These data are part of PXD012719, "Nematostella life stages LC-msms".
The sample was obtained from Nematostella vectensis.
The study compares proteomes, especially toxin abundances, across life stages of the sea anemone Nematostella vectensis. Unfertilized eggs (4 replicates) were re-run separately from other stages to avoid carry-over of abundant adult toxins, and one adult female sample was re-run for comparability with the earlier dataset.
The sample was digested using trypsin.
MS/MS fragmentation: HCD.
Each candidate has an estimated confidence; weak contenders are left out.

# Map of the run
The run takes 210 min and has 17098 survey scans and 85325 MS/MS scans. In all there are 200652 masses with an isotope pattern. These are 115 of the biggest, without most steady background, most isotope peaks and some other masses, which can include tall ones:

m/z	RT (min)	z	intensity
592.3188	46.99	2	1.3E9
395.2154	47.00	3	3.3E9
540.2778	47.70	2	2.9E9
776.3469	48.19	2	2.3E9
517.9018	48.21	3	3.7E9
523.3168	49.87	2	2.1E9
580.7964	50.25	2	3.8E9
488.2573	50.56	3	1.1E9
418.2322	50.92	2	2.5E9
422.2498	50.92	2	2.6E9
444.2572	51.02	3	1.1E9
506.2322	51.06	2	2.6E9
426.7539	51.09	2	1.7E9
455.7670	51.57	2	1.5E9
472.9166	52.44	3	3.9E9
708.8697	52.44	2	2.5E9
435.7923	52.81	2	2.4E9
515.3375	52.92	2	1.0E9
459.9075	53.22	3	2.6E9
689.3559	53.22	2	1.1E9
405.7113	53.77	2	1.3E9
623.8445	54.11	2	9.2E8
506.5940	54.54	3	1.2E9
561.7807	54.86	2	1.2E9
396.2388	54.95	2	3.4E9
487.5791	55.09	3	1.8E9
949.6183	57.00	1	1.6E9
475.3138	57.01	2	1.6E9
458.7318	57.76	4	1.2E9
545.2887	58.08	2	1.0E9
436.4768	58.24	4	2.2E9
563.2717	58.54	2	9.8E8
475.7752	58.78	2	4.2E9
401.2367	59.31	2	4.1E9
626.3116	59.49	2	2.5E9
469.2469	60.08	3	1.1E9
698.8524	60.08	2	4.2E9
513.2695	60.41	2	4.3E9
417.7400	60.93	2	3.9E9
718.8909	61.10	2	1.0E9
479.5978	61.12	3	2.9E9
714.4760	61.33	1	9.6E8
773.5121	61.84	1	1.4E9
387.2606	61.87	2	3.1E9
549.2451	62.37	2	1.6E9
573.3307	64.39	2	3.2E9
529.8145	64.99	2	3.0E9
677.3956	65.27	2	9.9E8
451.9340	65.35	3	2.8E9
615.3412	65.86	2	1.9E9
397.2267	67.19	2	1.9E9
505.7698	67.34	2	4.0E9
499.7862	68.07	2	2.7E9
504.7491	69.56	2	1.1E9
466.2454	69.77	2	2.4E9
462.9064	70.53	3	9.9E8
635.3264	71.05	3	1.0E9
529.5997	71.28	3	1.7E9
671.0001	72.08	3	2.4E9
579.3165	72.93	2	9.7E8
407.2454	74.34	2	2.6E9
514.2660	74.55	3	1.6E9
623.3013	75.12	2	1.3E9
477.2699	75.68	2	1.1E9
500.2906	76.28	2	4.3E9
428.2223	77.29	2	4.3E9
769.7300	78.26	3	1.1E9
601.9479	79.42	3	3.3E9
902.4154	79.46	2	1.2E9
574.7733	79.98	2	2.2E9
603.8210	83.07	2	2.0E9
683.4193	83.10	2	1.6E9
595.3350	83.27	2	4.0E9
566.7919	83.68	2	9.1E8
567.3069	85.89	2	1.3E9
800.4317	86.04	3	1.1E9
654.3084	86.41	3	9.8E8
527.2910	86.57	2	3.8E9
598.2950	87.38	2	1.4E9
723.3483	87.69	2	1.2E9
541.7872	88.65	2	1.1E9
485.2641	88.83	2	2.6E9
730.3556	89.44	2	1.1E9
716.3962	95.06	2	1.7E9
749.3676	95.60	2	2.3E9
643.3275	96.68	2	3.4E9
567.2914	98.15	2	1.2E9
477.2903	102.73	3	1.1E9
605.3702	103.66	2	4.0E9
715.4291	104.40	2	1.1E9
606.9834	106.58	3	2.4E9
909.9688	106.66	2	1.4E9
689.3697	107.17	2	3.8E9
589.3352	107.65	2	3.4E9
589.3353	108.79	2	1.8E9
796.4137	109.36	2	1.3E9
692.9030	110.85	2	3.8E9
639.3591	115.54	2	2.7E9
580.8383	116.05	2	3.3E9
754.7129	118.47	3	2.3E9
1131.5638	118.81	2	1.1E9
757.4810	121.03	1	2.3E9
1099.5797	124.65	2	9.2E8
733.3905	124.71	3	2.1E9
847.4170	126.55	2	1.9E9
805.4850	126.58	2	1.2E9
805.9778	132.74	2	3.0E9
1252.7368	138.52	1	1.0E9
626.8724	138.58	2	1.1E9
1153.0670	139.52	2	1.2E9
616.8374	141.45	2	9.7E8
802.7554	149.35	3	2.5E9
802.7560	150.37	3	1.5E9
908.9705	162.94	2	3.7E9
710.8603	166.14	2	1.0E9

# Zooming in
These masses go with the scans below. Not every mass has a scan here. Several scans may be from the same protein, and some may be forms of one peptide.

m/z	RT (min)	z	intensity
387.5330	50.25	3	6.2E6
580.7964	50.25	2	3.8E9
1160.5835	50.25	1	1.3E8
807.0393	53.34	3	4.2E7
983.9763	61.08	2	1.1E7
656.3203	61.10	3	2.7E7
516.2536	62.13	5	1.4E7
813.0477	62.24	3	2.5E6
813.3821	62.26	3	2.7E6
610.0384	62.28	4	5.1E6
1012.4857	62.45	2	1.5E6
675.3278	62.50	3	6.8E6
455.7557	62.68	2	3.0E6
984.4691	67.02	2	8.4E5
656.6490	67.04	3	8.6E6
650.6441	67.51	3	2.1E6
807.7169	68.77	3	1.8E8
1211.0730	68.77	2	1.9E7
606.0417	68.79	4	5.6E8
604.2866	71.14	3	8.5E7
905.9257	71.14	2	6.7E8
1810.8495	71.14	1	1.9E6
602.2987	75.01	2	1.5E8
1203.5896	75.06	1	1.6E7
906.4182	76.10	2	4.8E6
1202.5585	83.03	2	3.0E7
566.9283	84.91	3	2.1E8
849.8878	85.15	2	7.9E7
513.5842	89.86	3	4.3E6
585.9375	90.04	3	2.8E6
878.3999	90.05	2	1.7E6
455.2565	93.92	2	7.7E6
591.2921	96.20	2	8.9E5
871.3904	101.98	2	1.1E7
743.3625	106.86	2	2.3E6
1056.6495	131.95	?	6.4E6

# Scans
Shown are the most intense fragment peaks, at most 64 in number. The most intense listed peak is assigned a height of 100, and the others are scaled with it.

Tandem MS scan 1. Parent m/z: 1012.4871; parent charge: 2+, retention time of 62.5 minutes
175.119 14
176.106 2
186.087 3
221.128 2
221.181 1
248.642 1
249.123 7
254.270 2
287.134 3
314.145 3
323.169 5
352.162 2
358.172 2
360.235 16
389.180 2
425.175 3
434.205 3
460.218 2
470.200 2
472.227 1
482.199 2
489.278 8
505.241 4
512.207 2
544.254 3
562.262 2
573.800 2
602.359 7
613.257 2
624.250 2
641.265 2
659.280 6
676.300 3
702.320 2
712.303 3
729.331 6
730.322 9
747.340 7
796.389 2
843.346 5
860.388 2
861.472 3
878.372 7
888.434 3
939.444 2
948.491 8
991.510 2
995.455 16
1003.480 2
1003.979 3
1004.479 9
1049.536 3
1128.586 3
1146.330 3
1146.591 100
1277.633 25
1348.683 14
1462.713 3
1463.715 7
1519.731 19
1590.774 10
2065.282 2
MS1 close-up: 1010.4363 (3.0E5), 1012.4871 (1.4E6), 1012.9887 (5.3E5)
Ranking:
#1 FTGQAGNAMPTSC(+57.02)VLEK(+57.02)R (90%)
Annotation:
  175.119 y1
  186.087 int(GQ)
  221.128 a2
  249.123 b2
  287.134 int(TGQ)
  314.145 int(GQAG)
  358.172 int(TGQA)
  360.235 y2
  434.205 b4
  489.278 y3
  505.241 b5
  544.254 b6-18
  562.262 b6
  573.800 y9^2
  602.359 y4
  659.280 b7-17
  676.300 b7
  729.331 b8-18
  730.322 b8-17
  747.340 b8
  861.472 y6
  878.372 b9
  888.434 y16^2
  948.491 y7
  1003.480 prec-18^2
  1003.979 prec-17^2
  1049.536 y8
  1128.586 y9-18
  1146.591 y9
  1277.633 y10
  1348.683 y11
  1462.713 y12
  1519.731 y13
  1590.774 y14

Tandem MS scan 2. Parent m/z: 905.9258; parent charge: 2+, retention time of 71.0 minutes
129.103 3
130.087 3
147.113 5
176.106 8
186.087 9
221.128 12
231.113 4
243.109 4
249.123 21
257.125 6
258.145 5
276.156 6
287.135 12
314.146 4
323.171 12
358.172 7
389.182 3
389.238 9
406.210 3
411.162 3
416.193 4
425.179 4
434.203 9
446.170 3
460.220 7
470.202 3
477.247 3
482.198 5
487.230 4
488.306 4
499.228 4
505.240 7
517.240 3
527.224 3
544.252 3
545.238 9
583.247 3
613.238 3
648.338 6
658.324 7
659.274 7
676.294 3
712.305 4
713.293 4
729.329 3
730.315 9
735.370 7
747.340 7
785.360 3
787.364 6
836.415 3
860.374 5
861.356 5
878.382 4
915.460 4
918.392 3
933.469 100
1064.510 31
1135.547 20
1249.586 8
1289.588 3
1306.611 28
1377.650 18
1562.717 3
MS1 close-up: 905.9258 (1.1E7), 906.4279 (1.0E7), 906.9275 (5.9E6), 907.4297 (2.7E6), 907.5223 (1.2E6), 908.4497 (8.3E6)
Compared with scan 1, the neutral mass is about 213.12 Da lighter. Shared peaks include that scan's b2, b4, b5, b8 and b9. Shifted by that mass: that scan's y2 to 147.113 (y1 here), y3 to 276.156 (y2 here), y4 to 389.238 (y3 here), y6 to 648.338 (y5 here), y7 to 735.370 (y6 here).
Ranking:
#1 FTGQAGNAMPTSC(+57.02)VLEK (99%)
Annotation:
  129.103 y1-18
  130.087 y1-17
  147.113 y1
  186.087 int(GQ)
  221.128 a2
  231.113 b2-18
  243.109 int(AGN)
  249.123 b2
  257.125 int(GQA)
  258.145 y2-18
  276.156 y2
  287.135 int(TGQ)
  314.146 int(GQAG)
  358.172 int(TGQA)
  389.238 y3
  406.210 a4
  416.193 b4-18
  434.203 b4
  446.170 int(PTSC(+57.02))
  460.220 int(SC(+57.02)VL)
  477.247 a5
  487.230 b5-18
  488.306 y4
  505.240 b5
  544.252 b6-18
  545.238 b6-17
  648.338 y5
  658.324 int(PTSC(+57.02)VL)
  659.274 b7-17
  729.329 b8-18
  730.315 b8-17
  735.370 y6
  747.340 b8
  836.415 y7
  860.374 b9-18
  861.356 b9-17
  878.382 b9
  915.460 y8-18
  933.469 y8
  1064.510 y9
  1135.547 y10
  1249.586 y11
  1289.588 y12-17
  1306.611 y12
  1377.650 y13
  1562.717 y15

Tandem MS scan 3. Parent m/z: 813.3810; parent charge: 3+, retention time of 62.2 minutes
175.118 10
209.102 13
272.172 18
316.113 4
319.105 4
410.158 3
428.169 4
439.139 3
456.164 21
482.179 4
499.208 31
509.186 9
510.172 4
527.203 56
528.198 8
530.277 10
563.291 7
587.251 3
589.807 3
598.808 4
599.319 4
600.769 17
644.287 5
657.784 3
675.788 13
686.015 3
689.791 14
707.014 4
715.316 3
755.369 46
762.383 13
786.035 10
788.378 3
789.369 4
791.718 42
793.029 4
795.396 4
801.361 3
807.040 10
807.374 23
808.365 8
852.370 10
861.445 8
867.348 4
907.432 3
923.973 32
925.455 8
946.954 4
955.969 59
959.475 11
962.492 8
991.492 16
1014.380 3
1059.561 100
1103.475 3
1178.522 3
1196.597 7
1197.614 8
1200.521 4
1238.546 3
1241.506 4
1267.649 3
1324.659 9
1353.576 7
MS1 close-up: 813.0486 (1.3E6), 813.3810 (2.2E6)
Ranking:
#1 C(+57.02)GTHAPGWM(+15.99)VGAHPTVAQGMVTR picked at isotope +1 (98%)
Annotation:
  175.118 y1
  209.102 int(HA)
  319.105 b3
  428.169 a4
  456.164 b4
  509.186 b5-18
  527.203 b5
  530.277 y10^2
  563.291 y5
  589.807 y11-18^2
  598.808 y11^2
  689.791 b13^2
  707.014 y20^3
  762.383 y7
  807.040 prec-18^3
  807.374 prec-17^3
  861.445 y8
  867.348 b8
  907.432 y17^2
  946.954 y18-18^2
  955.969 y18^2
  962.492 y9
  991.492 y19^2
  1014.380 b9
  1059.561 y10
  1196.597 y11
  1241.506 b12
  1267.649 y12
  1324.659 y13

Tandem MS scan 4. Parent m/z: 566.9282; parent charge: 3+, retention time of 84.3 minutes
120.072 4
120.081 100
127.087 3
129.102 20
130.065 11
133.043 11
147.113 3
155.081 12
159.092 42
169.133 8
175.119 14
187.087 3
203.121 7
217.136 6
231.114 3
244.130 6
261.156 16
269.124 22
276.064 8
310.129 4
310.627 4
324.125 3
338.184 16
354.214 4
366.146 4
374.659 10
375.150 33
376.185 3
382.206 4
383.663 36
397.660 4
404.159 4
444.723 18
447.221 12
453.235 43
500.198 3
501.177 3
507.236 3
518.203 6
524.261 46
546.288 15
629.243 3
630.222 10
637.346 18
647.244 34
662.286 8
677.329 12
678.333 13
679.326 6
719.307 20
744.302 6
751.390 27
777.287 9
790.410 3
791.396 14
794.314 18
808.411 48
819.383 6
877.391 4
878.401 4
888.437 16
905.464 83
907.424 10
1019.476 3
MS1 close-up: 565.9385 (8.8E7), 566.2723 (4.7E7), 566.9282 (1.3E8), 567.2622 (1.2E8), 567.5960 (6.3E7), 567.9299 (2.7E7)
Ranking:
#1 C(+57.02)DKNEFPGNLWYR (99%)
Annotation:
  120.081 imm(F)
  127.087 int(PG-28)
  133.043 a1
  155.081 int(PG)
  159.092 imm(W)
  175.119 y1
  244.130 int(DK)
  269.124 int(PGN)
  276.064 b2
  324.125 b5^2
  338.184 y2
  382.206 int(PGNL)
  397.660 b6^2
  404.159 b3
  444.723 y7-17^2
  453.235 y7^2
  500.198 b4-18
  501.177 b4-17
  507.236 y3-17
  518.203 b4
  524.261 y3
  630.222 b5-17
  637.346 y4
  647.244 b5
  751.390 y5
  777.287 b6-17
  794.314 b6
  808.411 y6
  888.437 y7-17
  905.464 y7

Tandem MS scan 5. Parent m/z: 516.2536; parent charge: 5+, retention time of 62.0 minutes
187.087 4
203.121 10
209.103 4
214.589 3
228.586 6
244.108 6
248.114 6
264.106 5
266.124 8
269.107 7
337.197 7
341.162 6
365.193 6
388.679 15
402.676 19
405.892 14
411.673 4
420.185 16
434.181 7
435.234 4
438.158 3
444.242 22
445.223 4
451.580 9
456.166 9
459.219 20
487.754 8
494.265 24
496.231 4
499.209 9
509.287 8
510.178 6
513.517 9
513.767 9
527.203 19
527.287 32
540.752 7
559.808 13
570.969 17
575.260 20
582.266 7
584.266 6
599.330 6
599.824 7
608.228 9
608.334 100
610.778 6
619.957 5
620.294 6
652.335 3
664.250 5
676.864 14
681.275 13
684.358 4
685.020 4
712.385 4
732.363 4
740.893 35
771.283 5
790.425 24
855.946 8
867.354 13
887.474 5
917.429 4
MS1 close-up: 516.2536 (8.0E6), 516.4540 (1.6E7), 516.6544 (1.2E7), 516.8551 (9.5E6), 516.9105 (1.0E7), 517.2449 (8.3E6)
Ranking:
#1 C(+57.02)GTHAPGWMVGAHPTVAQGMVT(+27.99)RK (45%)
#2 C(+57.02)GTHAPGWMVGAHPT(+27.99)VAQGMVTRK (20%)
#3 C(+57.02)GTHAPGWMVGAHPTVAQGMVTRK(+27.99) (15%)
Same sequence; the site is what is uncertain.
Annotation, taking the likeliest candidate:
  209.103 int(HA)
  228.586 b4^2
  244.108 int(GW)
  264.106 b5^2
  266.124 int(GAH)
  341.162 int(PGW)
  365.193 int(VGAH)
  405.892 y11^3
  434.181 b8^2
  438.158 b4-18
  451.580 y12^3
  456.166 b4
  494.265 y14^3
  499.209 a5
  509.287 y9^2
  527.203 b5
  527.287 y15^3
  559.808 y10^2
  570.969 y16^3
  599.330 y11-18^2
  599.824 y11-17^2
  608.334 y11^2
  620.294 b18^3
  676.864 y12^2
  681.275 b7
  684.358 y19^3
  712.385 y13^2
  740.893 y14^2
  790.425 y15^2
  855.946 y16^2
  867.354 b8

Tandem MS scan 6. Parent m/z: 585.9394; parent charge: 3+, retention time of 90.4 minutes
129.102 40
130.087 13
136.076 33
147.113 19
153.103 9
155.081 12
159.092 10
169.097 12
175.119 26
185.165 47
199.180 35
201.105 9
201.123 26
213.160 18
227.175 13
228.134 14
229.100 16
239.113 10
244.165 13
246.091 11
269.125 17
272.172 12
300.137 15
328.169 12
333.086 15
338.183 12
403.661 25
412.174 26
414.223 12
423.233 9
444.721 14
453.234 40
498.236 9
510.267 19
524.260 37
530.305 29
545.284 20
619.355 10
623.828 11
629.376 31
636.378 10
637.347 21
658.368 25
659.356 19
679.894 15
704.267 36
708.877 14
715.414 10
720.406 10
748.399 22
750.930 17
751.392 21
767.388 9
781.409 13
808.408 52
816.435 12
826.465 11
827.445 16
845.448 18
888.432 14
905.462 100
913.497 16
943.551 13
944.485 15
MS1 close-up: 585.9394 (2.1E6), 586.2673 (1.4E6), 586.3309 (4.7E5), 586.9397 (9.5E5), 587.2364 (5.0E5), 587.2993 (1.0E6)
Ranking:
#1 (+57.02)-C(+57.02)DKNEFPGNLWYR (35%)
Annotation:
  136.076 imm(Y)
  159.092 imm(W)
  175.119 y1
  269.125 int(PGN)
  333.086 b2
  338.183 y2
  444.721 y7-17^2
  453.234 y7^2
  524.260 y3
  637.347 y4
  704.267 b5
  751.392 y5
  808.408 y6
  888.432 y7-17
  905.462 y7

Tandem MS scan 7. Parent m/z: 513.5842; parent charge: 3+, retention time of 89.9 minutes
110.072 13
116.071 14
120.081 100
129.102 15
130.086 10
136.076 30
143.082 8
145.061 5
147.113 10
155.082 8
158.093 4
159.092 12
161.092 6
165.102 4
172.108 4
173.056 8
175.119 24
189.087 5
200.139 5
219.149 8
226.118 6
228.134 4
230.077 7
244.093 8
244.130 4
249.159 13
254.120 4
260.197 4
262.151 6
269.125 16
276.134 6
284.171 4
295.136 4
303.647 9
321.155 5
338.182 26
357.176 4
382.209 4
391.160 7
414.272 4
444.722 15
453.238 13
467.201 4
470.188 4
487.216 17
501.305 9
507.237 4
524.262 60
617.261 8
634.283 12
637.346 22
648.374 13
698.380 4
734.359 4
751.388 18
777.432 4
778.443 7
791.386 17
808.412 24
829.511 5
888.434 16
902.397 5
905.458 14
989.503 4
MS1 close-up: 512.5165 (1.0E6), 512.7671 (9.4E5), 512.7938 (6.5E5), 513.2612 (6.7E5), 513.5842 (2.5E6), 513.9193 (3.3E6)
Relative to scan 4, the neutral mass is about 160.03 Da lighter. The peaks in common include scan 4's y1, y2, y3, y4, y5, y6, y7 and y7^2. Shifted by that mass: scan 4's b3 to 244.130 (b2 here), b5 to 487.216 (b4 here), b6 to 634.283 (b5 here).
Ranking:
#1 DKNEFPGNLWYR (95%)
Annotation:
  120.081 imm(F)
  136.076 imm(Y)
  155.082 int(PG)
  158.093 y1-17
  159.092 imm(W)
  175.119 y1
  200.139 int(NL-28)
  226.118 b2-18
  228.134 int(NL)
  244.093 int(NE)
  244.130 b2
  254.120 y3-17^2
  269.125 int(PGN)
  321.155 y2-17
  338.182 y2
  382.209 int(PGNL)
  391.160 int(NEF)
  444.722 y7-17^2
  453.238 y7^2
  470.188 b4-17
  487.216 b4
  507.237 y3-17
  524.262 y3
  617.261 b5-17
  634.283 b5
  637.346 y4
  734.359 y5-17
  751.388 y5
  791.386 y6-17
  808.412 y6
  888.434 y7-17
  902.397 b8
  905.458 y7

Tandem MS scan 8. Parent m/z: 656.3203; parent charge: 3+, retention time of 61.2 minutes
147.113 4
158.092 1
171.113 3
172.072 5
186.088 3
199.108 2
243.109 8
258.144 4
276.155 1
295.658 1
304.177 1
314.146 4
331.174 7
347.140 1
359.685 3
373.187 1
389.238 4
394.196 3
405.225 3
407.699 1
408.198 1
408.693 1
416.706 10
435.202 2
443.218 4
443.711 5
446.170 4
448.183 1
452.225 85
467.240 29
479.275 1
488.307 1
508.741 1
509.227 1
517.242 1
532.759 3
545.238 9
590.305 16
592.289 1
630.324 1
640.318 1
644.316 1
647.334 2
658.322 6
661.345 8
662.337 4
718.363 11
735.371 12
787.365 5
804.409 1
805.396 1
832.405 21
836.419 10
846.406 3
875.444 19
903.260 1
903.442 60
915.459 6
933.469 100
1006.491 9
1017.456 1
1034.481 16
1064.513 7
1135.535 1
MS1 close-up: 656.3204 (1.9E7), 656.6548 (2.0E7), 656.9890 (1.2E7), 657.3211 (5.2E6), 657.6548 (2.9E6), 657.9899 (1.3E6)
Compared with scan 2, this peptide measures about 156.10 Da heavier. Recurring here: scan 2's y1, y2, y3, y4, y6, y7, y8 and y9. Moved by the same mass: that scan's b2 to 405.225 (b3 here), b4 to 590.305 (b5 here), b5 to 661.345 (b6 here), b8 to 903.442 (b9 here), b9 to 1034.481 (b10 here).
Ranking:
#1 RFTGQAGNAMPTSC(+57.02)VLEK (99%)
Annotation:
  147.113 y1
  158.092 int(GQ-28)
  171.113 int(PT-28)
  172.072 int(GN)
  186.088 int(GQ)
  199.108 int(PT)
  243.109 int(AGN)
  258.144 y2-18
  276.155 y2
  295.658 b5^2
  304.177 b2
  314.146 int(GQAG)
  331.174 b6^2
  347.140 int(SC(+57.02)V)
  359.685 b7^2
  373.187 int(C(+57.02)VL)
  389.238 y3
  405.225 b3
  407.699 b8-18^2
  416.706 b8^2
  443.218 b9-18^2
  443.711 b9-17^2
  446.170 int(PTSC(+57.02))
  448.183 int(TSC(+57.02)V)
  452.225 b9^2
  467.240 y8^2
  488.307 y4
  508.741 b10-18^2
  509.227 b10-17^2
  532.759 y9^2
  545.238 int(PTSC(+57.02)V)
  590.305 b5
  630.324 y5-18
  644.316 b6-17
  658.322 int(PTSC(+57.02)VL)
  661.345 b6
  718.363 b7
  735.371 y6
  804.409 a8
  832.405 b8
  836.419 y7
  846.406 b16^2
  875.444 a9
  903.442 b9
  915.459 y8-18
  933.469 y8
  1006.491 a10
  1017.456 b10-17
  1034.481 b10
  1064.513 y9

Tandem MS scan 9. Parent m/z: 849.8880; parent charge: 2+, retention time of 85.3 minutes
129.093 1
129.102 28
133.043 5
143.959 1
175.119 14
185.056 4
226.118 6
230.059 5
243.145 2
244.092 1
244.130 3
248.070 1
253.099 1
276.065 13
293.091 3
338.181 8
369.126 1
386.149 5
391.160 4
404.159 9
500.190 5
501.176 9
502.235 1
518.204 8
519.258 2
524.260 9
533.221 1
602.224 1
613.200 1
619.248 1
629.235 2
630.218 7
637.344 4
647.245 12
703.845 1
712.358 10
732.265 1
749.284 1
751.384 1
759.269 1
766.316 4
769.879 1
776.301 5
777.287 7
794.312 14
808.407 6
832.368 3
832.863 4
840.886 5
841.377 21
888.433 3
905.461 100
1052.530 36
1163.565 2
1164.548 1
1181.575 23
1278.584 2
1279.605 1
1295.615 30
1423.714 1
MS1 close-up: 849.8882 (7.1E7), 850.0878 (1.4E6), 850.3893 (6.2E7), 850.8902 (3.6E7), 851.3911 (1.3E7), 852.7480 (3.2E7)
Same neutral mass as scan 4, at another charge. Shared peaks include that scan's b6, y1, y2, y3, y4, y5, y6 and y7.
Ranking:
#1 C(+57.02)DKNEFPGNLWYR (99%)
Annotation:
  133.043 a1
  175.119 y1
  243.145 int(KN)
  244.092 int(NE)
  244.130 int(DK)
  248.070 a2
  276.065 b2
  338.181 y2
  386.149 b3-18
  391.160 int(NEF)
  404.159 b3
  500.190 b4-18
  501.176 b4-17
  518.204 b4
  519.258 int(KNEF)
  524.260 y3
  619.248 a5
  629.235 b5-18
  630.218 b5-17
  637.344 y4
  647.245 b5
  703.845 y11-17^2
  712.358 y11^2
  751.384 y5
  766.316 a6
  769.879 y12^2
  776.301 b6-18
  777.287 b6-17
  794.312 b6
  808.407 y6
  840.886 prec-18^2
  841.377 prec-17^2
  888.433 y7-17
  905.461 y7
  1052.530 y8
  1163.565 y9-18
  1164.548 y9-17
  1181.575 y9
  1278.584 y10-17
  1295.615 y10
  1423.714 y11

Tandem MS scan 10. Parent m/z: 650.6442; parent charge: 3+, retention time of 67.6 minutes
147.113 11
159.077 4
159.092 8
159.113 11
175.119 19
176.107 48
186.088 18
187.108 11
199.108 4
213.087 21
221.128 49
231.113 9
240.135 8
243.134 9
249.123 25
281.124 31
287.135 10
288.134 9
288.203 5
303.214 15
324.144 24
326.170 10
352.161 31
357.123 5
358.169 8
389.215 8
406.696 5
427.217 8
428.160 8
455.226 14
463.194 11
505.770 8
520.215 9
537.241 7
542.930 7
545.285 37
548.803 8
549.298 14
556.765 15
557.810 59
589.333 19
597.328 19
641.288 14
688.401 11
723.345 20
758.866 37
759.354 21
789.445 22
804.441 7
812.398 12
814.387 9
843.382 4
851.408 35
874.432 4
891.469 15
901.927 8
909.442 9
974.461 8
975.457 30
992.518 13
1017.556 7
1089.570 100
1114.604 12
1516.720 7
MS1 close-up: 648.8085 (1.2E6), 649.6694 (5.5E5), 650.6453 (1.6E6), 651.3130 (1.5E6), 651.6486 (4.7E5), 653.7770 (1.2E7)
Relative to scan 1, the neutral mass is about 74.05 Da lighter. Recurring here: scan 1's b2 and y1. Moved by the same mass, divided by the ion's charge: scan 1's y14 to 1516.720, y16^2 to 851.408.
Ranking:
#1 FTGQAGN(-17.03)AMPTSC(+57.02)VLEKR (70%)
Annotation:
  175.119 y1
  221.128 a2
  231.113 b2-18
  249.123 b2
  287.135 int(TGQ)
  288.134 b3-18
  303.214 y2
  357.123 int(GN(-17.03)AM)
  358.169 int(TGQA)
  545.285 y9^2
  723.345 y13^2
  758.866 y14^2
  804.441 y6
  814.387 y15-17^2
  851.408 y16^2
  891.469 y7
  901.927 y17^2
  975.457 prec^2
  992.518 y8
  1089.570 y9
  1516.720 y14

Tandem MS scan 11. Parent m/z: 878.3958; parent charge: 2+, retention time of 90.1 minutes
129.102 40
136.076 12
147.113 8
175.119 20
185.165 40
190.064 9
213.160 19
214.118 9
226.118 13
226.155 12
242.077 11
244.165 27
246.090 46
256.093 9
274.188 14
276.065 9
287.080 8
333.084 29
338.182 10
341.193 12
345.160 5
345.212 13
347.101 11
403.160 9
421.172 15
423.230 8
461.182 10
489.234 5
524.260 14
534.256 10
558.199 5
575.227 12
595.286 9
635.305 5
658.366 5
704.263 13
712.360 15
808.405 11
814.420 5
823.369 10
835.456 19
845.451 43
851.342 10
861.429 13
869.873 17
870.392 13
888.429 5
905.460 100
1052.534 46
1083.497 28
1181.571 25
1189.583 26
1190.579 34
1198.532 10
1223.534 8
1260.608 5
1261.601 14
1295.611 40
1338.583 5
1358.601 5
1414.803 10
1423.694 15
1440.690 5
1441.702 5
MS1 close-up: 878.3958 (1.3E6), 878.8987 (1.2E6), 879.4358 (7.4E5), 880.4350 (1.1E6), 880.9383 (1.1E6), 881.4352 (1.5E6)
Against scan 4, the neutral mass is about 57.01 Da heavier. Recurring here: that scan's y1, y2, y3, y6 and y7. Shifted by that mass: scan 4's b2 to 333.084, b3 to 461.182, b4 to 575.227, b5 to 704.263, b6 to 851.342.
Ranking:
#1 (+57.02)-C(+57.02)DKNEFPGNLWYR (65%)
#2 C(+57.02)D(+57.02)KNEFPGNLWYR (5%)
Same sequence; the site is what is uncertain.
Annotation, taking the likeliest candidate:
  136.076 imm(Y)
  175.119 y1
  190.064 a1
  333.084 b2
  338.182 y2
  461.182 b3
  524.260 y3
  558.199 b4-17
  575.227 b4
  704.263 b5
  712.360 y11^2
  808.405 y6
  851.342 b6
  869.873 prec-17^2
  888.429 y7-17
  905.460 y7
  1052.534 y8
  1181.571 y9
  1295.611 y10
  1423.694 y11

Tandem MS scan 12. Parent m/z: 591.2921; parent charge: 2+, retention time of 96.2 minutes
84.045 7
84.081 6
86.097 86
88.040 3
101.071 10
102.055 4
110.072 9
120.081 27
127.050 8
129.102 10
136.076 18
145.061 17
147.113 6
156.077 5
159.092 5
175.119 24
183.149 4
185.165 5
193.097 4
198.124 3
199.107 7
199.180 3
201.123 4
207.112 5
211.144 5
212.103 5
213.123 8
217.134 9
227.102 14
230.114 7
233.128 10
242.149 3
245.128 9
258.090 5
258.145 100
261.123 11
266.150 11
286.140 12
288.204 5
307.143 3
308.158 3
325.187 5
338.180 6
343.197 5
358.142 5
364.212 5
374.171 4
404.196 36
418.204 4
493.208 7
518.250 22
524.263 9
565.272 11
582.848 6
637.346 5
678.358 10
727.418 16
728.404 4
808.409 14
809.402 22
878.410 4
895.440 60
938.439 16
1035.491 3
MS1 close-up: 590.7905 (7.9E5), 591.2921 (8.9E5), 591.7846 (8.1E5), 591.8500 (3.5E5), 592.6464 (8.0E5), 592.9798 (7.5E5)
Against scan 7, this peptide measures about 357.16 Da lighter. Shared peaks include scan 7's y1, y2, y3, y4 and y6.
Ranking:
#1 EFPGNLWYR (65%)
Annotation:
  84.045 imm(E-18)
  86.097 imm(L/I)
  102.055 a1
  120.081 imm(F)
  136.076 imm(Y)
  159.092 imm(W)
  175.119 y1
  338.180 y2
  374.171 b3
  524.263 y3
  637.346 y4
  808.409 y6

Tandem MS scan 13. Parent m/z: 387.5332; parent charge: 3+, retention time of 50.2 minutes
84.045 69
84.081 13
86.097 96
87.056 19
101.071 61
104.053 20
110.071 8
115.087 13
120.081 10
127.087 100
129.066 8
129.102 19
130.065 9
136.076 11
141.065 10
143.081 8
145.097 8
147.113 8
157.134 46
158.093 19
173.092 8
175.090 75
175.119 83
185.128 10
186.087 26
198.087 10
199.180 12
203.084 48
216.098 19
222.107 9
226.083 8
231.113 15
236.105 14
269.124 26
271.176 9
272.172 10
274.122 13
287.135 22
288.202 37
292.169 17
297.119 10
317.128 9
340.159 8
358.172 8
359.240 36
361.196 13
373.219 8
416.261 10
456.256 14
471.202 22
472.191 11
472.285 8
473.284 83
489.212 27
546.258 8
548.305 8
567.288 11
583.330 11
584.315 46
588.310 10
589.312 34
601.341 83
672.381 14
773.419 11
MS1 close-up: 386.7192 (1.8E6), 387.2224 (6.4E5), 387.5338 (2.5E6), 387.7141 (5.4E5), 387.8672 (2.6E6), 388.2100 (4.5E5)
Ranking:
#1 AMANTAQNALR (99%)
Annotation:
  84.045 imm(Q-17)
  86.097 imm(L/I)
  87.056 imm(N)
  101.071 imm(Q)
  104.053 imm(M)
  145.097 int(TA-28)
  157.134 int(AL-28)
  158.093 y1-17
  173.092 int(TA)
  175.090 a2
  175.119 y1
  185.128 int(AL)
  186.087 int(AN)
  198.087 int(NT-18)
  203.084 b2
  216.098 int(NT)
  269.124 int(ANT-18)
  271.176 y2-17
  274.122 b3
  287.135 int(ANT)
  288.202 y2
  317.128 int(MAN)
  358.172 int(ANTA)
  359.240 y3
  456.256 y4-17
  471.202 b5-18
  473.284 y4
  489.212 b5
  584.315 y5-17
  601.341 y5
  672.381 y6
  773.419 y7

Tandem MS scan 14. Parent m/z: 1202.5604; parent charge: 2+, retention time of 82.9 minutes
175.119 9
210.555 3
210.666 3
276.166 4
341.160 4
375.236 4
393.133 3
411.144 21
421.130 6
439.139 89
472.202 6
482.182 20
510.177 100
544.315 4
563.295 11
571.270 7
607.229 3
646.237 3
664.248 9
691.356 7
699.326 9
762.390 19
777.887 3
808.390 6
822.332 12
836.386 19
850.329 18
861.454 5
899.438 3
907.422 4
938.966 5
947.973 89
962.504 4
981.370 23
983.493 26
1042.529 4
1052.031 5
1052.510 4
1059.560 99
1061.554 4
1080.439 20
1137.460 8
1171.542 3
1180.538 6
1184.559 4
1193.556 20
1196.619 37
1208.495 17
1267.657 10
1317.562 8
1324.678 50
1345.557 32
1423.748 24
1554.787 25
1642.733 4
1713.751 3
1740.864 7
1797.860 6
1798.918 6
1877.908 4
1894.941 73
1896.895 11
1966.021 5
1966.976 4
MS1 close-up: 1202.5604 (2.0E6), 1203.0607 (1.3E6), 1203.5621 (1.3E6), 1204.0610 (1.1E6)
Ranking:
#1 C(+39.99)GTHAPGWMVGAHPTVAQGMVTR (70%)
Annotation:
  175.119 y1
  276.166 y2
  341.160 int(PGW)
  375.236 y3
  411.144 a4
  421.130 b4-18
  439.139 b4
  472.202 int(PGWM)
  482.182 a5
  510.177 b5
  563.295 y5
  571.270 int(PGWMV)
  607.229 b6
  646.237 b7-18
  664.248 b7
  691.356 y6
  762.390 y7
  822.332 a8
  850.329 b8
  861.454 y8
  938.966 y18-18^2
  947.973 y18^2
  962.504 y9
  981.370 b9
  983.493 y19^2
  1042.529 y10-17
  1052.031 y20^2
  1059.560 y10
  1080.439 b10
  1137.460 b11
  1193.556 prec-18^2
  1196.619 y11
  1208.495 b12
  1267.657 y12
  1317.562 a13
  1324.678 y13
  1345.557 b13
  1423.748 y14
  1554.787 y15
  1642.733 b16
  1713.751 b17
  1740.864 y16
  1877.908 y18-17
  1894.941 y18

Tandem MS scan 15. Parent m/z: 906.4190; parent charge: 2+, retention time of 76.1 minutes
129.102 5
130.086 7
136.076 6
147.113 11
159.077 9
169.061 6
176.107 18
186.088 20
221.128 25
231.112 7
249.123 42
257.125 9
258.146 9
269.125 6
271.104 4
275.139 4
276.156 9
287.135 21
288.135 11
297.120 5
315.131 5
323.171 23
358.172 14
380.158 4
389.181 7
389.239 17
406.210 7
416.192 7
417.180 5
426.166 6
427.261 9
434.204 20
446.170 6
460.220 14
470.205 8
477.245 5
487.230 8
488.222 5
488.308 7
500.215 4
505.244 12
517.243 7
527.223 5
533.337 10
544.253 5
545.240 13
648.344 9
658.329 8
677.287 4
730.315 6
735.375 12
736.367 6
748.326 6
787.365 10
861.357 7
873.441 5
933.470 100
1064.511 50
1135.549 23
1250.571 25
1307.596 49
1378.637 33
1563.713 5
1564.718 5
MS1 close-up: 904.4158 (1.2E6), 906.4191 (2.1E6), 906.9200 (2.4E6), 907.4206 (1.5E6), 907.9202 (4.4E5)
Relative to scan 2, the neutral mass is about 0.99 Da heavier. Recurring here: that scan's y2, y3, y4, y5, y6, y8, y9 and y10. Shifted by that mass: scan 2's b8 to 748.326, y11 to 1250.571, y12 to 1307.596, y13 to 1378.637, y15 to 1563.713.
Ranking:
#1 FTGQAGN(+0.98)AMPTSC(+57.02)VLEK (99%)
Annotation:
  129.102 y1-18
  130.086 y1-17
  147.113 y1
  159.077 int(TG)
  186.088 int(GQ)
  221.128 a2
  231.112 b2-18
  249.123 b2
  257.125 int(GQA)
  258.146 y2-18
  269.125 int(TGQ-18)
  276.156 y2
  287.135 int(TGQ)
  288.135 b3-18
  315.131 int(AGN(+0.98)A)
  358.172 int(TGQA)
  389.239 y3
  406.210 a4
  416.192 b4-18
  417.180 b4-17
  434.204 b4
  446.170 int(PTSC(+57.02))
  460.220 int(SC(+57.02)VL)
  477.245 a5
  487.230 b5-18
  488.308 y4
  505.244 b5
  544.253 b6-18
  545.240 b6-17
  648.344 y5
  677.287 b7
  730.315 b8-18
  735.375 y6
  748.326 b8
  861.357 b9-18
  933.470 y8
  1064.511 y9
  1135.549 y10
  1250.571 y11
  1307.596 y12
  1378.637 y13
  1563.713 y15
  1564.718 y15 13C

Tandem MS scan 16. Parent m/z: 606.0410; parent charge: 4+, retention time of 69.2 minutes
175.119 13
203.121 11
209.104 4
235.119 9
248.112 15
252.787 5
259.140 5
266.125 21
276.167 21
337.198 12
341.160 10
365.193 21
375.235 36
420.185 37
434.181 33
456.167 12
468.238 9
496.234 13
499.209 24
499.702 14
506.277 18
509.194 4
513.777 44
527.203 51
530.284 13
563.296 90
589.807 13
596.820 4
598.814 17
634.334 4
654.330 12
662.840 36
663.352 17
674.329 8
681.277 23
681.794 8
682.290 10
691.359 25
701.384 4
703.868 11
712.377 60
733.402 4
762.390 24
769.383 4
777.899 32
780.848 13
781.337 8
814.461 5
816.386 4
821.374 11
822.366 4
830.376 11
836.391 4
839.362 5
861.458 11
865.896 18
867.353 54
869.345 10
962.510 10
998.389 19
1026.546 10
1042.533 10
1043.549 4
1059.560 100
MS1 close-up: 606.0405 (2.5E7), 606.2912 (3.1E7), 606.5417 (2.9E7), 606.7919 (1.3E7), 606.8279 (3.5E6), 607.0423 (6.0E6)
Ranking:
#1 C(+57.02)GTHAPGWMVGAHPTVAQGMVTR (99%)
Annotation:
  175.119 y1
  209.104 int(HA)
  235.119 int(HP)
  259.140 y2-17
  266.125 int(GAH)
  276.167 y2
  341.160 int(PGW)
  365.193 int(VGAH)
  375.235 y3
  434.181 b8^2
  456.167 b4
  499.209 a5
  499.702 b9^2
  506.277 y4
  509.194 b5-18
  527.203 b5
  530.284 y10^2
  563.296 y5
  589.807 y11-18^2
  598.814 y11^2
  634.334 y12^2
  654.330 y13-17^2
  662.840 y13^2
  674.329 y6-17
  681.277 b7
  681.794 b13^2
  682.290 b13^2 13C
  691.359 y6
  703.868 y14-17^2
  712.377 y14^2
  762.390 y7
  769.383 y15-17^2
  777.899 y15^2
  780.848 b15^2
  821.374 b16-18^2
  830.376 b16^2
  839.362 a8
  861.458 y8
  865.896 b17^2
  867.353 b8
  962.510 y9
  998.389 b9
  1042.533 y10-17
  1059.560 y10

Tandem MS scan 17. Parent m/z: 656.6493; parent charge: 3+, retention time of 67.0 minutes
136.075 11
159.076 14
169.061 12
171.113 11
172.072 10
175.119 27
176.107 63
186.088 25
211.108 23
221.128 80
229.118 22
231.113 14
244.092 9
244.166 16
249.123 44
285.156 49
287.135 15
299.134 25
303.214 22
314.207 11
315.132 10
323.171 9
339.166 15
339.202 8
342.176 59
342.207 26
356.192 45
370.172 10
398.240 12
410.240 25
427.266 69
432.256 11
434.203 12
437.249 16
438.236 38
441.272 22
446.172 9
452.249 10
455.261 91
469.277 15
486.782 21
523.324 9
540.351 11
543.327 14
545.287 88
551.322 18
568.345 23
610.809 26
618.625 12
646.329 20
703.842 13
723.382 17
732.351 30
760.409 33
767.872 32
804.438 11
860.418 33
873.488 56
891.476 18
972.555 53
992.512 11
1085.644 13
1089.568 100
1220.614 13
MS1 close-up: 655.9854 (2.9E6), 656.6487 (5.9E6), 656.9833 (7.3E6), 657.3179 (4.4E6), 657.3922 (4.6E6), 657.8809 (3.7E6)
Against scan 1, the neutral mass is about 56.03 Da lighter. Recurring here: that scan's b2, b4 and y1. Moved by the same mass, divided by the ion's charge: scan 1's y16^2 to 860.418.
Ranking:
#1 FTGQAGN(+0.98)AMPTSC(+57.02)VLEKR (99%)
Annotation:
  175.119 y1
  221.128 a2
  231.113 b2-18
  244.092 int(AGN(+0.98))
  249.123 b2
  287.135 int(TGQ)
  303.214 y2
  315.132 int(AGN(+0.98)A)
  432.256 y3
  434.203 b4
  446.172 int(PTSC(+57.02))
  545.287 y9^2
  610.809 y10^2
  646.329 y11^2
  703.842 y12^2
  732.351 y13^2
  767.872 y14^2
  804.438 y6
  860.418 y16^2
  891.476 y7
  992.512 y8
  1089.568 y9
  1220.614 y10

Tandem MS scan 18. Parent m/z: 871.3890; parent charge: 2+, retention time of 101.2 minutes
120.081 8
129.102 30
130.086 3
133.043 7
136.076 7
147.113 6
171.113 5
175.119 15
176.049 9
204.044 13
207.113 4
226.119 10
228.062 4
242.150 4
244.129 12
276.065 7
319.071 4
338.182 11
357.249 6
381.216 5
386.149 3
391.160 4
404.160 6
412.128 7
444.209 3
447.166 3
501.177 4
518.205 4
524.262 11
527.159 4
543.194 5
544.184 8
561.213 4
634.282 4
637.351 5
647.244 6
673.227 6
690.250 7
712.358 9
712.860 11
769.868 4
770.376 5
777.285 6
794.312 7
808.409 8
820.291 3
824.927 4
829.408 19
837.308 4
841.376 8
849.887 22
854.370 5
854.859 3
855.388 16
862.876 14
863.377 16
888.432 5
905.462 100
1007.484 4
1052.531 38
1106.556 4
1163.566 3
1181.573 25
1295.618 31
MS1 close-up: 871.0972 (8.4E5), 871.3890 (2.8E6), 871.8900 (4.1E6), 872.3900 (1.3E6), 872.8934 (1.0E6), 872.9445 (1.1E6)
Against scan 4, the neutral mass is about 43.00 Da heavier. Shared peaks include scan 4's y1, y2, y3, y4, y6 and y7. Moved by the same mass: that scan's b2 to 319.071, b3 to 447.166, b4 to 561.213, b5 to 690.250.
Ranking:
#1 (+43.01)-C(+57.02)DKNEFPGNLWYR (90%)
Annotation:
  120.081 imm(F)
  133.043 imm(C(cam))
  136.076 imm(Y)
  175.119 y1
  176.049 a1
  204.044 b1
  244.129 int(DK)
  319.071 b2
  338.182 y2
  391.160 int(NEF)
  447.166 b3
  524.262 y3
  543.194 b4-18
  544.184 b4-17
  561.213 b4
  637.351 y4
  673.227 b5-17
  690.250 b5
  712.358 y11^2
  712.860 y11^2 13C
  769.868 y12^2
  770.376 y12^2 13C
  808.409 y6
  820.291 b6-17
  862.876 prec-17^2
  863.377 prec-17^2 13C
  888.432 y7-17
  905.462 y7
  1052.531 y8
  1163.566 y9-18
  1181.573 y9
  1295.618 y10

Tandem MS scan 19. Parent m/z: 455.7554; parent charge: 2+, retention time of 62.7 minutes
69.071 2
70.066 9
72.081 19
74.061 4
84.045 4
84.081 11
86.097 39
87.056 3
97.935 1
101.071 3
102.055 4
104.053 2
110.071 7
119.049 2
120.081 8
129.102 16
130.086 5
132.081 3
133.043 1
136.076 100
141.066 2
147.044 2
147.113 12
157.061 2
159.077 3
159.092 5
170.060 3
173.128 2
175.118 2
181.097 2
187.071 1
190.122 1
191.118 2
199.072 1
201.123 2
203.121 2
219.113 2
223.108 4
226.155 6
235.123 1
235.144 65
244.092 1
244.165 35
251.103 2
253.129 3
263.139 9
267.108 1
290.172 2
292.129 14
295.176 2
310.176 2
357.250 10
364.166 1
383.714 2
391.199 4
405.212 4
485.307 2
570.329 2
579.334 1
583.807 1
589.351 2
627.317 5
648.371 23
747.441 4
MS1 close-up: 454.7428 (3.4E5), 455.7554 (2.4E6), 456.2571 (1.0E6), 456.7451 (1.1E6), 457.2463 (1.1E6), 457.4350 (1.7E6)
Ranking:
#1 YVYQLPK (99%)
Annotation:
  70.066 imm(P)
  72.081 imm(V)
  84.045 imm(Q-17)
  84.081 imm(K-17)
  86.097 imm(L/I)
  101.071 imm(Q)
  129.102 y1-18
  130.086 y1-17
  136.076 imm(Y)
  147.113 y1
  226.155 y2-18
  235.144 a2
  244.165 y2
  263.139 b2
  292.129 int(YQ)
  357.250 y3
  391.199 int(VYQ)
  405.212 int(YQL)
  485.307 y4
  648.371 y5
  747.441 y6

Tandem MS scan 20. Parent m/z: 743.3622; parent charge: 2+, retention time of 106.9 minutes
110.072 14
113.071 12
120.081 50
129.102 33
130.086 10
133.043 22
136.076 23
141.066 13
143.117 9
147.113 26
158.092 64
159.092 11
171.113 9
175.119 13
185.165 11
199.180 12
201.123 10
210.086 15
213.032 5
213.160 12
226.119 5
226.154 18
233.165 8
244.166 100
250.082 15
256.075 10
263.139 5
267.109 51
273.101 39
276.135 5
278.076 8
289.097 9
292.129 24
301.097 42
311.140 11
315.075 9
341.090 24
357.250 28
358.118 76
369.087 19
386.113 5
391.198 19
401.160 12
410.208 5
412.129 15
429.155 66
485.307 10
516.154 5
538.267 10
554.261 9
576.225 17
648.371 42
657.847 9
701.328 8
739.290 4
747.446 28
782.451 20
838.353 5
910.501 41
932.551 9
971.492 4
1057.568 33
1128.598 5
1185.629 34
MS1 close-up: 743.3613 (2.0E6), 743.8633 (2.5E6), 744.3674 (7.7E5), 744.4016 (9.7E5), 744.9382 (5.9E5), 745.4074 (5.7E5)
Compared with scan 19, this peptide measures about 575.21 Da heavier. Recurring here: that scan's y1, y2, y3, y4, y5 and y6. Shifted by that mass: that scan's b2 to 838.353 (b7 here).
Ranking:
#1 (+26.02)-NC(+57.02)GAFYVYQLPK (90%)
Annotation:
  113.071 a1
  120.081 imm(F)
  129.102 y1-18
  130.086 y1-17
  133.043 imm(C(cam))
  136.076 imm(Y)
  141.066 b1
  147.113 y1
  226.154 y2-18
  244.166 y2
  263.139 int(YV)
  273.101 a2
  276.135 int(GAF)
  289.097 int(C(+57.02)GA)
  292.129 int(YQ)
  301.097 b2
  311.140 int(FY)
  341.090 b3-17
  357.250 y3
  358.118 b3
  391.198 int(VYQ)
  401.160 a4
  410.208 int(FYV)
  412.129 b4-17
  429.155 b4
  485.307 y4
  554.261 int(YVYQ)
  576.225 b5
  648.371 y5
  739.290 b6
  747.446 y6
  838.353 b7
  910.501 y7
  1057.568 y8
  1128.598 y9
  1185.629 y10

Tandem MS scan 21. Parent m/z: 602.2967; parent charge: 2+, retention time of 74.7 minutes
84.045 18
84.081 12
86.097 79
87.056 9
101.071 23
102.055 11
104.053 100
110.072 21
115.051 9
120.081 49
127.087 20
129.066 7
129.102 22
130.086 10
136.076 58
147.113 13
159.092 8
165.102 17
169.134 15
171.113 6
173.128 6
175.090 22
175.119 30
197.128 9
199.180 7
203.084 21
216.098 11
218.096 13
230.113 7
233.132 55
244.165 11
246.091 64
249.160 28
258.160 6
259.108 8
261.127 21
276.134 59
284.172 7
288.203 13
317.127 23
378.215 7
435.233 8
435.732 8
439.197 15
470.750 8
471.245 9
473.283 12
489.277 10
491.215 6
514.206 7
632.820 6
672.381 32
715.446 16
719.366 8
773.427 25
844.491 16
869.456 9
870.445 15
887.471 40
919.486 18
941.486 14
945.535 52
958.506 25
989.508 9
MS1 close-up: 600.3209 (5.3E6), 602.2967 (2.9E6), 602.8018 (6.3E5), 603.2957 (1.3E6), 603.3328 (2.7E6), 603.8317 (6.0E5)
Relative to scan 13, the neutral mass is about 43.00 Da heavier. Shared peaks include scan 13's y1, y2, y4, y6 and y7. Moved by the same mass: that scan's b2 to 246.091, b3 to 317.127.
Ranking:
#1 (+43.01)-AMANTAQNALR (85%)
Annotation:
  84.045 imm(Q-17)
  86.097 imm(L/I)
  87.056 a1
  101.071 imm(Q)
  104.053 imm(M)
  115.051 b1
  175.090 int(MA-28)
  175.119 y1
  203.084 int(MA)
  216.098 int(NT)
  218.096 a2
  246.091 b2
  288.203 y2
  317.127 b3
  378.215 y7-18^2
  435.233 y8-18^2
  435.732 y8-18^2 13C
  470.750 y9-18^2
  471.245 y9-17^2
  473.283 y4
  514.206 b5-18
  672.381 y6
  773.427 y7
  869.456 y8-18
  870.445 y8-17
  887.471 y8
  941.486 y9-17
  958.506 y9

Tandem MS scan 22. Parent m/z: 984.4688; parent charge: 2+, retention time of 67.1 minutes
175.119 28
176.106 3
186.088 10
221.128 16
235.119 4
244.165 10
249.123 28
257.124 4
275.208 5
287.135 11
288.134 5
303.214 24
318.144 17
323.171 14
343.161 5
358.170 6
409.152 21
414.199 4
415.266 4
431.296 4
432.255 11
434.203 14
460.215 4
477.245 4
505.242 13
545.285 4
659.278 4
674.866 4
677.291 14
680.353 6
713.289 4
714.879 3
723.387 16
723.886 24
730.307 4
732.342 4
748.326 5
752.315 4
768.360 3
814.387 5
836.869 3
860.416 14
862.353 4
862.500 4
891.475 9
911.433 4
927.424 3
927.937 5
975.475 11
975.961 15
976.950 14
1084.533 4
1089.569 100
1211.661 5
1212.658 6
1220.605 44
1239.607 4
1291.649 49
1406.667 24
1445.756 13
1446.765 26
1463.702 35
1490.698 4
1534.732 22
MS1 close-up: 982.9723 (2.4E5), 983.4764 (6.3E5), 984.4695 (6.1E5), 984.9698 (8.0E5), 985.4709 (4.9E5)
The same neutral mass as scan 17, at another charge and at about the same time. Shared peaks include that scan's y2, y3, y7, y9, y9^2, y10, y13^2 and y16^2.
Ranking:
#1 FTGQAGN(+0.98)AMPTSC(+57.02)VLEKR (99%)
Annotation:
  175.119 y1
  186.088 int(GQ)
  221.128 a2
  249.123 b2
  257.124 int(GQA)
  287.135 int(TGQ)
  288.134 b3-18
  303.214 y2
  358.170 int(TGQA)
  432.255 y3
  434.203 b4
  477.245 a5
  505.242 b5
  545.285 y9^2
  659.278 b7-18
  677.291 b7
  730.307 b8-18
  732.342 y13^2
  748.326 b8
  860.416 y16^2
  862.353 b9-17
  891.475 y7
  975.475 prec-18^2
  975.961 prec-17^2
  1089.569 y9
  1220.605 y10
  1291.649 y11
  1406.667 y12
  1463.702 y13
  1534.732 y14

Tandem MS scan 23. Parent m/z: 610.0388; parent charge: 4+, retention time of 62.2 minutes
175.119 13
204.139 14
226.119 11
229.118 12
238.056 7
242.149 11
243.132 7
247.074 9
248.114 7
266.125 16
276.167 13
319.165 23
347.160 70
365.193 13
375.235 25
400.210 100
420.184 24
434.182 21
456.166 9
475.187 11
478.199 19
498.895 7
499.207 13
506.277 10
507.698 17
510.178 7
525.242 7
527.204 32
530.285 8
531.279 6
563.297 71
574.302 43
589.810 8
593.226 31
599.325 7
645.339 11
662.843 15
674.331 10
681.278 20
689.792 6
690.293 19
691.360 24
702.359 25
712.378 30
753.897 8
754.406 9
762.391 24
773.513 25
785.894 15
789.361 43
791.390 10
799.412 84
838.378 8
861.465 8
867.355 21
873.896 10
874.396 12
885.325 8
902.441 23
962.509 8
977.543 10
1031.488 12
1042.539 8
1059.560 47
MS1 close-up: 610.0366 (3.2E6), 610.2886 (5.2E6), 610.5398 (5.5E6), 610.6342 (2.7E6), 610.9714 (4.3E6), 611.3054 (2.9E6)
Compared with scan 16, the neutral mass is about 15.99 Da heavier. The peaks in common include scan 16's y6, y7, y8, y9, y10, y10^2, y13^2 and y14^2. Shifted by that mass, divided by the ion's charge: that scan's b9^2 to 507.698, b13^2 to 689.792, b16^2 to 838.378, b17^2 to 873.896, y15^2 to 785.894.
Ranking:
#1 C(+57.02)GTHAPGWM(+15.99)VGAHPTVAQGMVTR (99%)
Annotation:
  175.119 y1
  226.119 int(APG)
  266.125 int(GAH)
  276.167 y2
  365.193 int(VGAH)
  375.235 y3
  434.182 b8^2
  456.166 b4
  499.207 a5
  506.277 y4
  507.698 b9^2
  527.204 b5
  530.285 y10^2
  563.297 y5
  589.810 y11-18^2
  662.843 y13^2
  674.331 y6-17
  681.278 b7
  689.792 b13^2
  691.360 y6
  712.378 y14^2
  753.897 y15-64^2
  762.391 y7
  785.894 y15^2
  838.378 b16^2
  861.465 y8
  867.355 b8
  873.896 b17^2
  874.396 b17^2 13C
  962.509 y9
  1042.539 y10-17
  1059.560 y10

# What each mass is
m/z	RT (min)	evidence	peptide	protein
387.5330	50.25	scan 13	AMANTAQNALR	UMOD/GP2/OIT3-like D8C domain-containing protein (A7RPI2)
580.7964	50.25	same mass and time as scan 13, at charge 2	AMANTAQNALR	UMOD/GP2/OIT3-like D8C domain-containing protein (A7RPI2)
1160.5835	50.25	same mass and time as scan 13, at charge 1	AMANTAQNALR	UMOD/GP2/OIT3-like D8C domain-containing protein (A7RPI2)
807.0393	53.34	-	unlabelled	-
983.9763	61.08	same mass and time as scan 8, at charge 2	RFTGQAGNAMPTSC(+57.02)VLEK	UMOD/GP2/OIT3-like D8C domain-containing protein (A7RPI2)
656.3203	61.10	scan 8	RFTGQAGNAMPTSC(+57.02)VLEK	UMOD/GP2/OIT3-like D8C domain-containing protein (A7RPI2)
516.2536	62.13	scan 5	C(+57.02)GTHAPGWMVGAHPTVAQGMVT(+27.99)RK (only a guess)	UMOD/GP2/OIT3-like D8C domain-containing protein (A7RPI2), if the peptide is right
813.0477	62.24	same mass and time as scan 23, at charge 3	C(+57.02)GTHAPGWM(+15.99)VGAHPTVAQGMVTR	UMOD/GP2/OIT3-like D8C domain-containing protein (A7RPI2)
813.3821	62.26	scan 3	C(+57.02)GTHAPGWM(+15.99)VGAHPTVAQGMVTR picked at isotope +1	UMOD/GP2/OIT3-like D8C domain-containing protein (A7RPI2)
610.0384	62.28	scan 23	C(+57.02)GTHAPGWM(+15.99)VGAHPTVAQGMVTR	UMOD/GP2/OIT3-like D8C domain-containing protein (A7RPI2)
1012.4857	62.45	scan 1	FTGQAGNAMPTSC(+57.02)VLEK(+57.02)R	UMOD/GP2/OIT3-like D8C domain-containing protein (A7RPI2)
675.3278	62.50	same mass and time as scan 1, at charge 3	FTGQAGNAMPTSC(+57.02)VLEK(+57.02)R	UMOD/GP2/OIT3-like D8C domain-containing protein (A7RPI2)
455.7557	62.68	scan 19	YVYQLPK	UMOD/GP2/OIT3-like D8C domain-containing protein (A7RPI2)
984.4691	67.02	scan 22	FTGQAGN(+0.98)AMPTSC(+57.02)VLEKR	UMOD/GP2/OIT3-like D8C domain-containing protein (A7RPI2)
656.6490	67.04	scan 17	FTGQAGN(+0.98)AMPTSC(+57.02)VLEKR	UMOD/GP2/OIT3-like D8C domain-containing protein (A7RPI2)
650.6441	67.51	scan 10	FTGQAGN(-17.03)AMPTSC(+57.02)VLEKR (uncertain)	UMOD/GP2/OIT3-like D8C domain-containing protein (A7RPI2), if the peptide is right
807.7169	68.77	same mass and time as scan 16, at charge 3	C(+57.02)GTHAPGWMVGAHPTVAQGMVTR	UMOD/GP2/OIT3-like D8C domain-containing protein (A7RPI2)
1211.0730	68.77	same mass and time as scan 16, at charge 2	C(+57.02)GTHAPGWMVGAHPTVAQGMVTR	UMOD/GP2/OIT3-like D8C domain-containing protein (A7RPI2)
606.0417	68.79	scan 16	C(+57.02)GTHAPGWMVGAHPTVAQGMVTR	UMOD/GP2/OIT3-like D8C domain-containing protein (A7RPI2)
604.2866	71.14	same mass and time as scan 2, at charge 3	FTGQAGNAMPTSC(+57.02)VLEK	UMOD/GP2/OIT3-like D8C domain-containing protein (A7RPI2)
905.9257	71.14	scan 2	FTGQAGNAMPTSC(+57.02)VLEK	UMOD/GP2/OIT3-like D8C domain-containing protein (A7RPI2)
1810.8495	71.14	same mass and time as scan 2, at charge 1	FTGQAGNAMPTSC(+57.02)VLEK	UMOD/GP2/OIT3-like D8C domain-containing protein (A7RPI2)
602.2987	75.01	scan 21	(+43.01)-AMANTAQNALR	UMOD/GP2/OIT3-like D8C domain-containing protein (A7RPI2)
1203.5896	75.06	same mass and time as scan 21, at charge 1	(+43.01)-AMANTAQNALR	UMOD/GP2/OIT3-like D8C domain-containing protein (A7RPI2)
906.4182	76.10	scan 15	FTGQAGN(+0.98)AMPTSC(+57.02)VLEK	UMOD/GP2/OIT3-like D8C domain-containing protein (A7RPI2)
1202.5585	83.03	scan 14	C(+39.99)GTHAPGWMVGAHPTVAQGMVTR (uncertain)	UMOD/GP2/OIT3-like D8C domain-containing protein (A7RPI2), if the peptide is right
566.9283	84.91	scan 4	C(+57.02)DKNEFPGNLWYR	UMOD/GP2/OIT3-like D8C domain-containing protein (A7RPI2)
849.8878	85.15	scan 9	C(+57.02)DKNEFPGNLWYR	UMOD/GP2/OIT3-like D8C domain-containing protein (A7RPI2)
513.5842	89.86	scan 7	DKNEFPGNLWYR	UMOD/GP2/OIT3-like D8C domain-containing protein (A7RPI2)
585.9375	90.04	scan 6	(+57.02)-C(+57.02)DKNEFPGNLWYR (only a guess)	UMOD/GP2/OIT3-like D8C domain-containing protein (A7RPI2), if the peptide is right
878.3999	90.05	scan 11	(+57.02)-C(+57.02)DKNEFPGNLWYR (uncertain)	UMOD/GP2/OIT3-like D8C domain-containing protein (A7RPI2), if the peptide is right
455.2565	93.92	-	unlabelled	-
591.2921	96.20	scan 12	EFPGNLWYR (uncertain)	UMOD/GP2/OIT3-like D8C domain-containing protein (A7RPI2), if the peptide is right
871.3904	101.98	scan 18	(+43.01)-C(+57.02)DKNEFPGNLWYR	UMOD/GP2/OIT3-like D8C domain-containing protein (A7RPI2)
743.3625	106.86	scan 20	(+26.02)-NC(+57.02)GAFYVYQLPK	UMOD/GP2/OIT3-like D8C domain-containing protein (A7RPI2)
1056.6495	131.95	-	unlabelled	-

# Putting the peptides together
- Scans 1, 2, 3, 4, 7, 8, 9, 13, 15, 16, 17, 18, 19, 20, 21, 22 and 23: 9 peptides of UMOD/GP2/OIT3-like D8C domain-containing protein (NEMVEDRAFT_v1g200164, A7RPI2). These scans cover residues 141-205 and 226-237 of its 507 residues. Scans 5, 6, 10, 11, 12 and 14 may belong here too.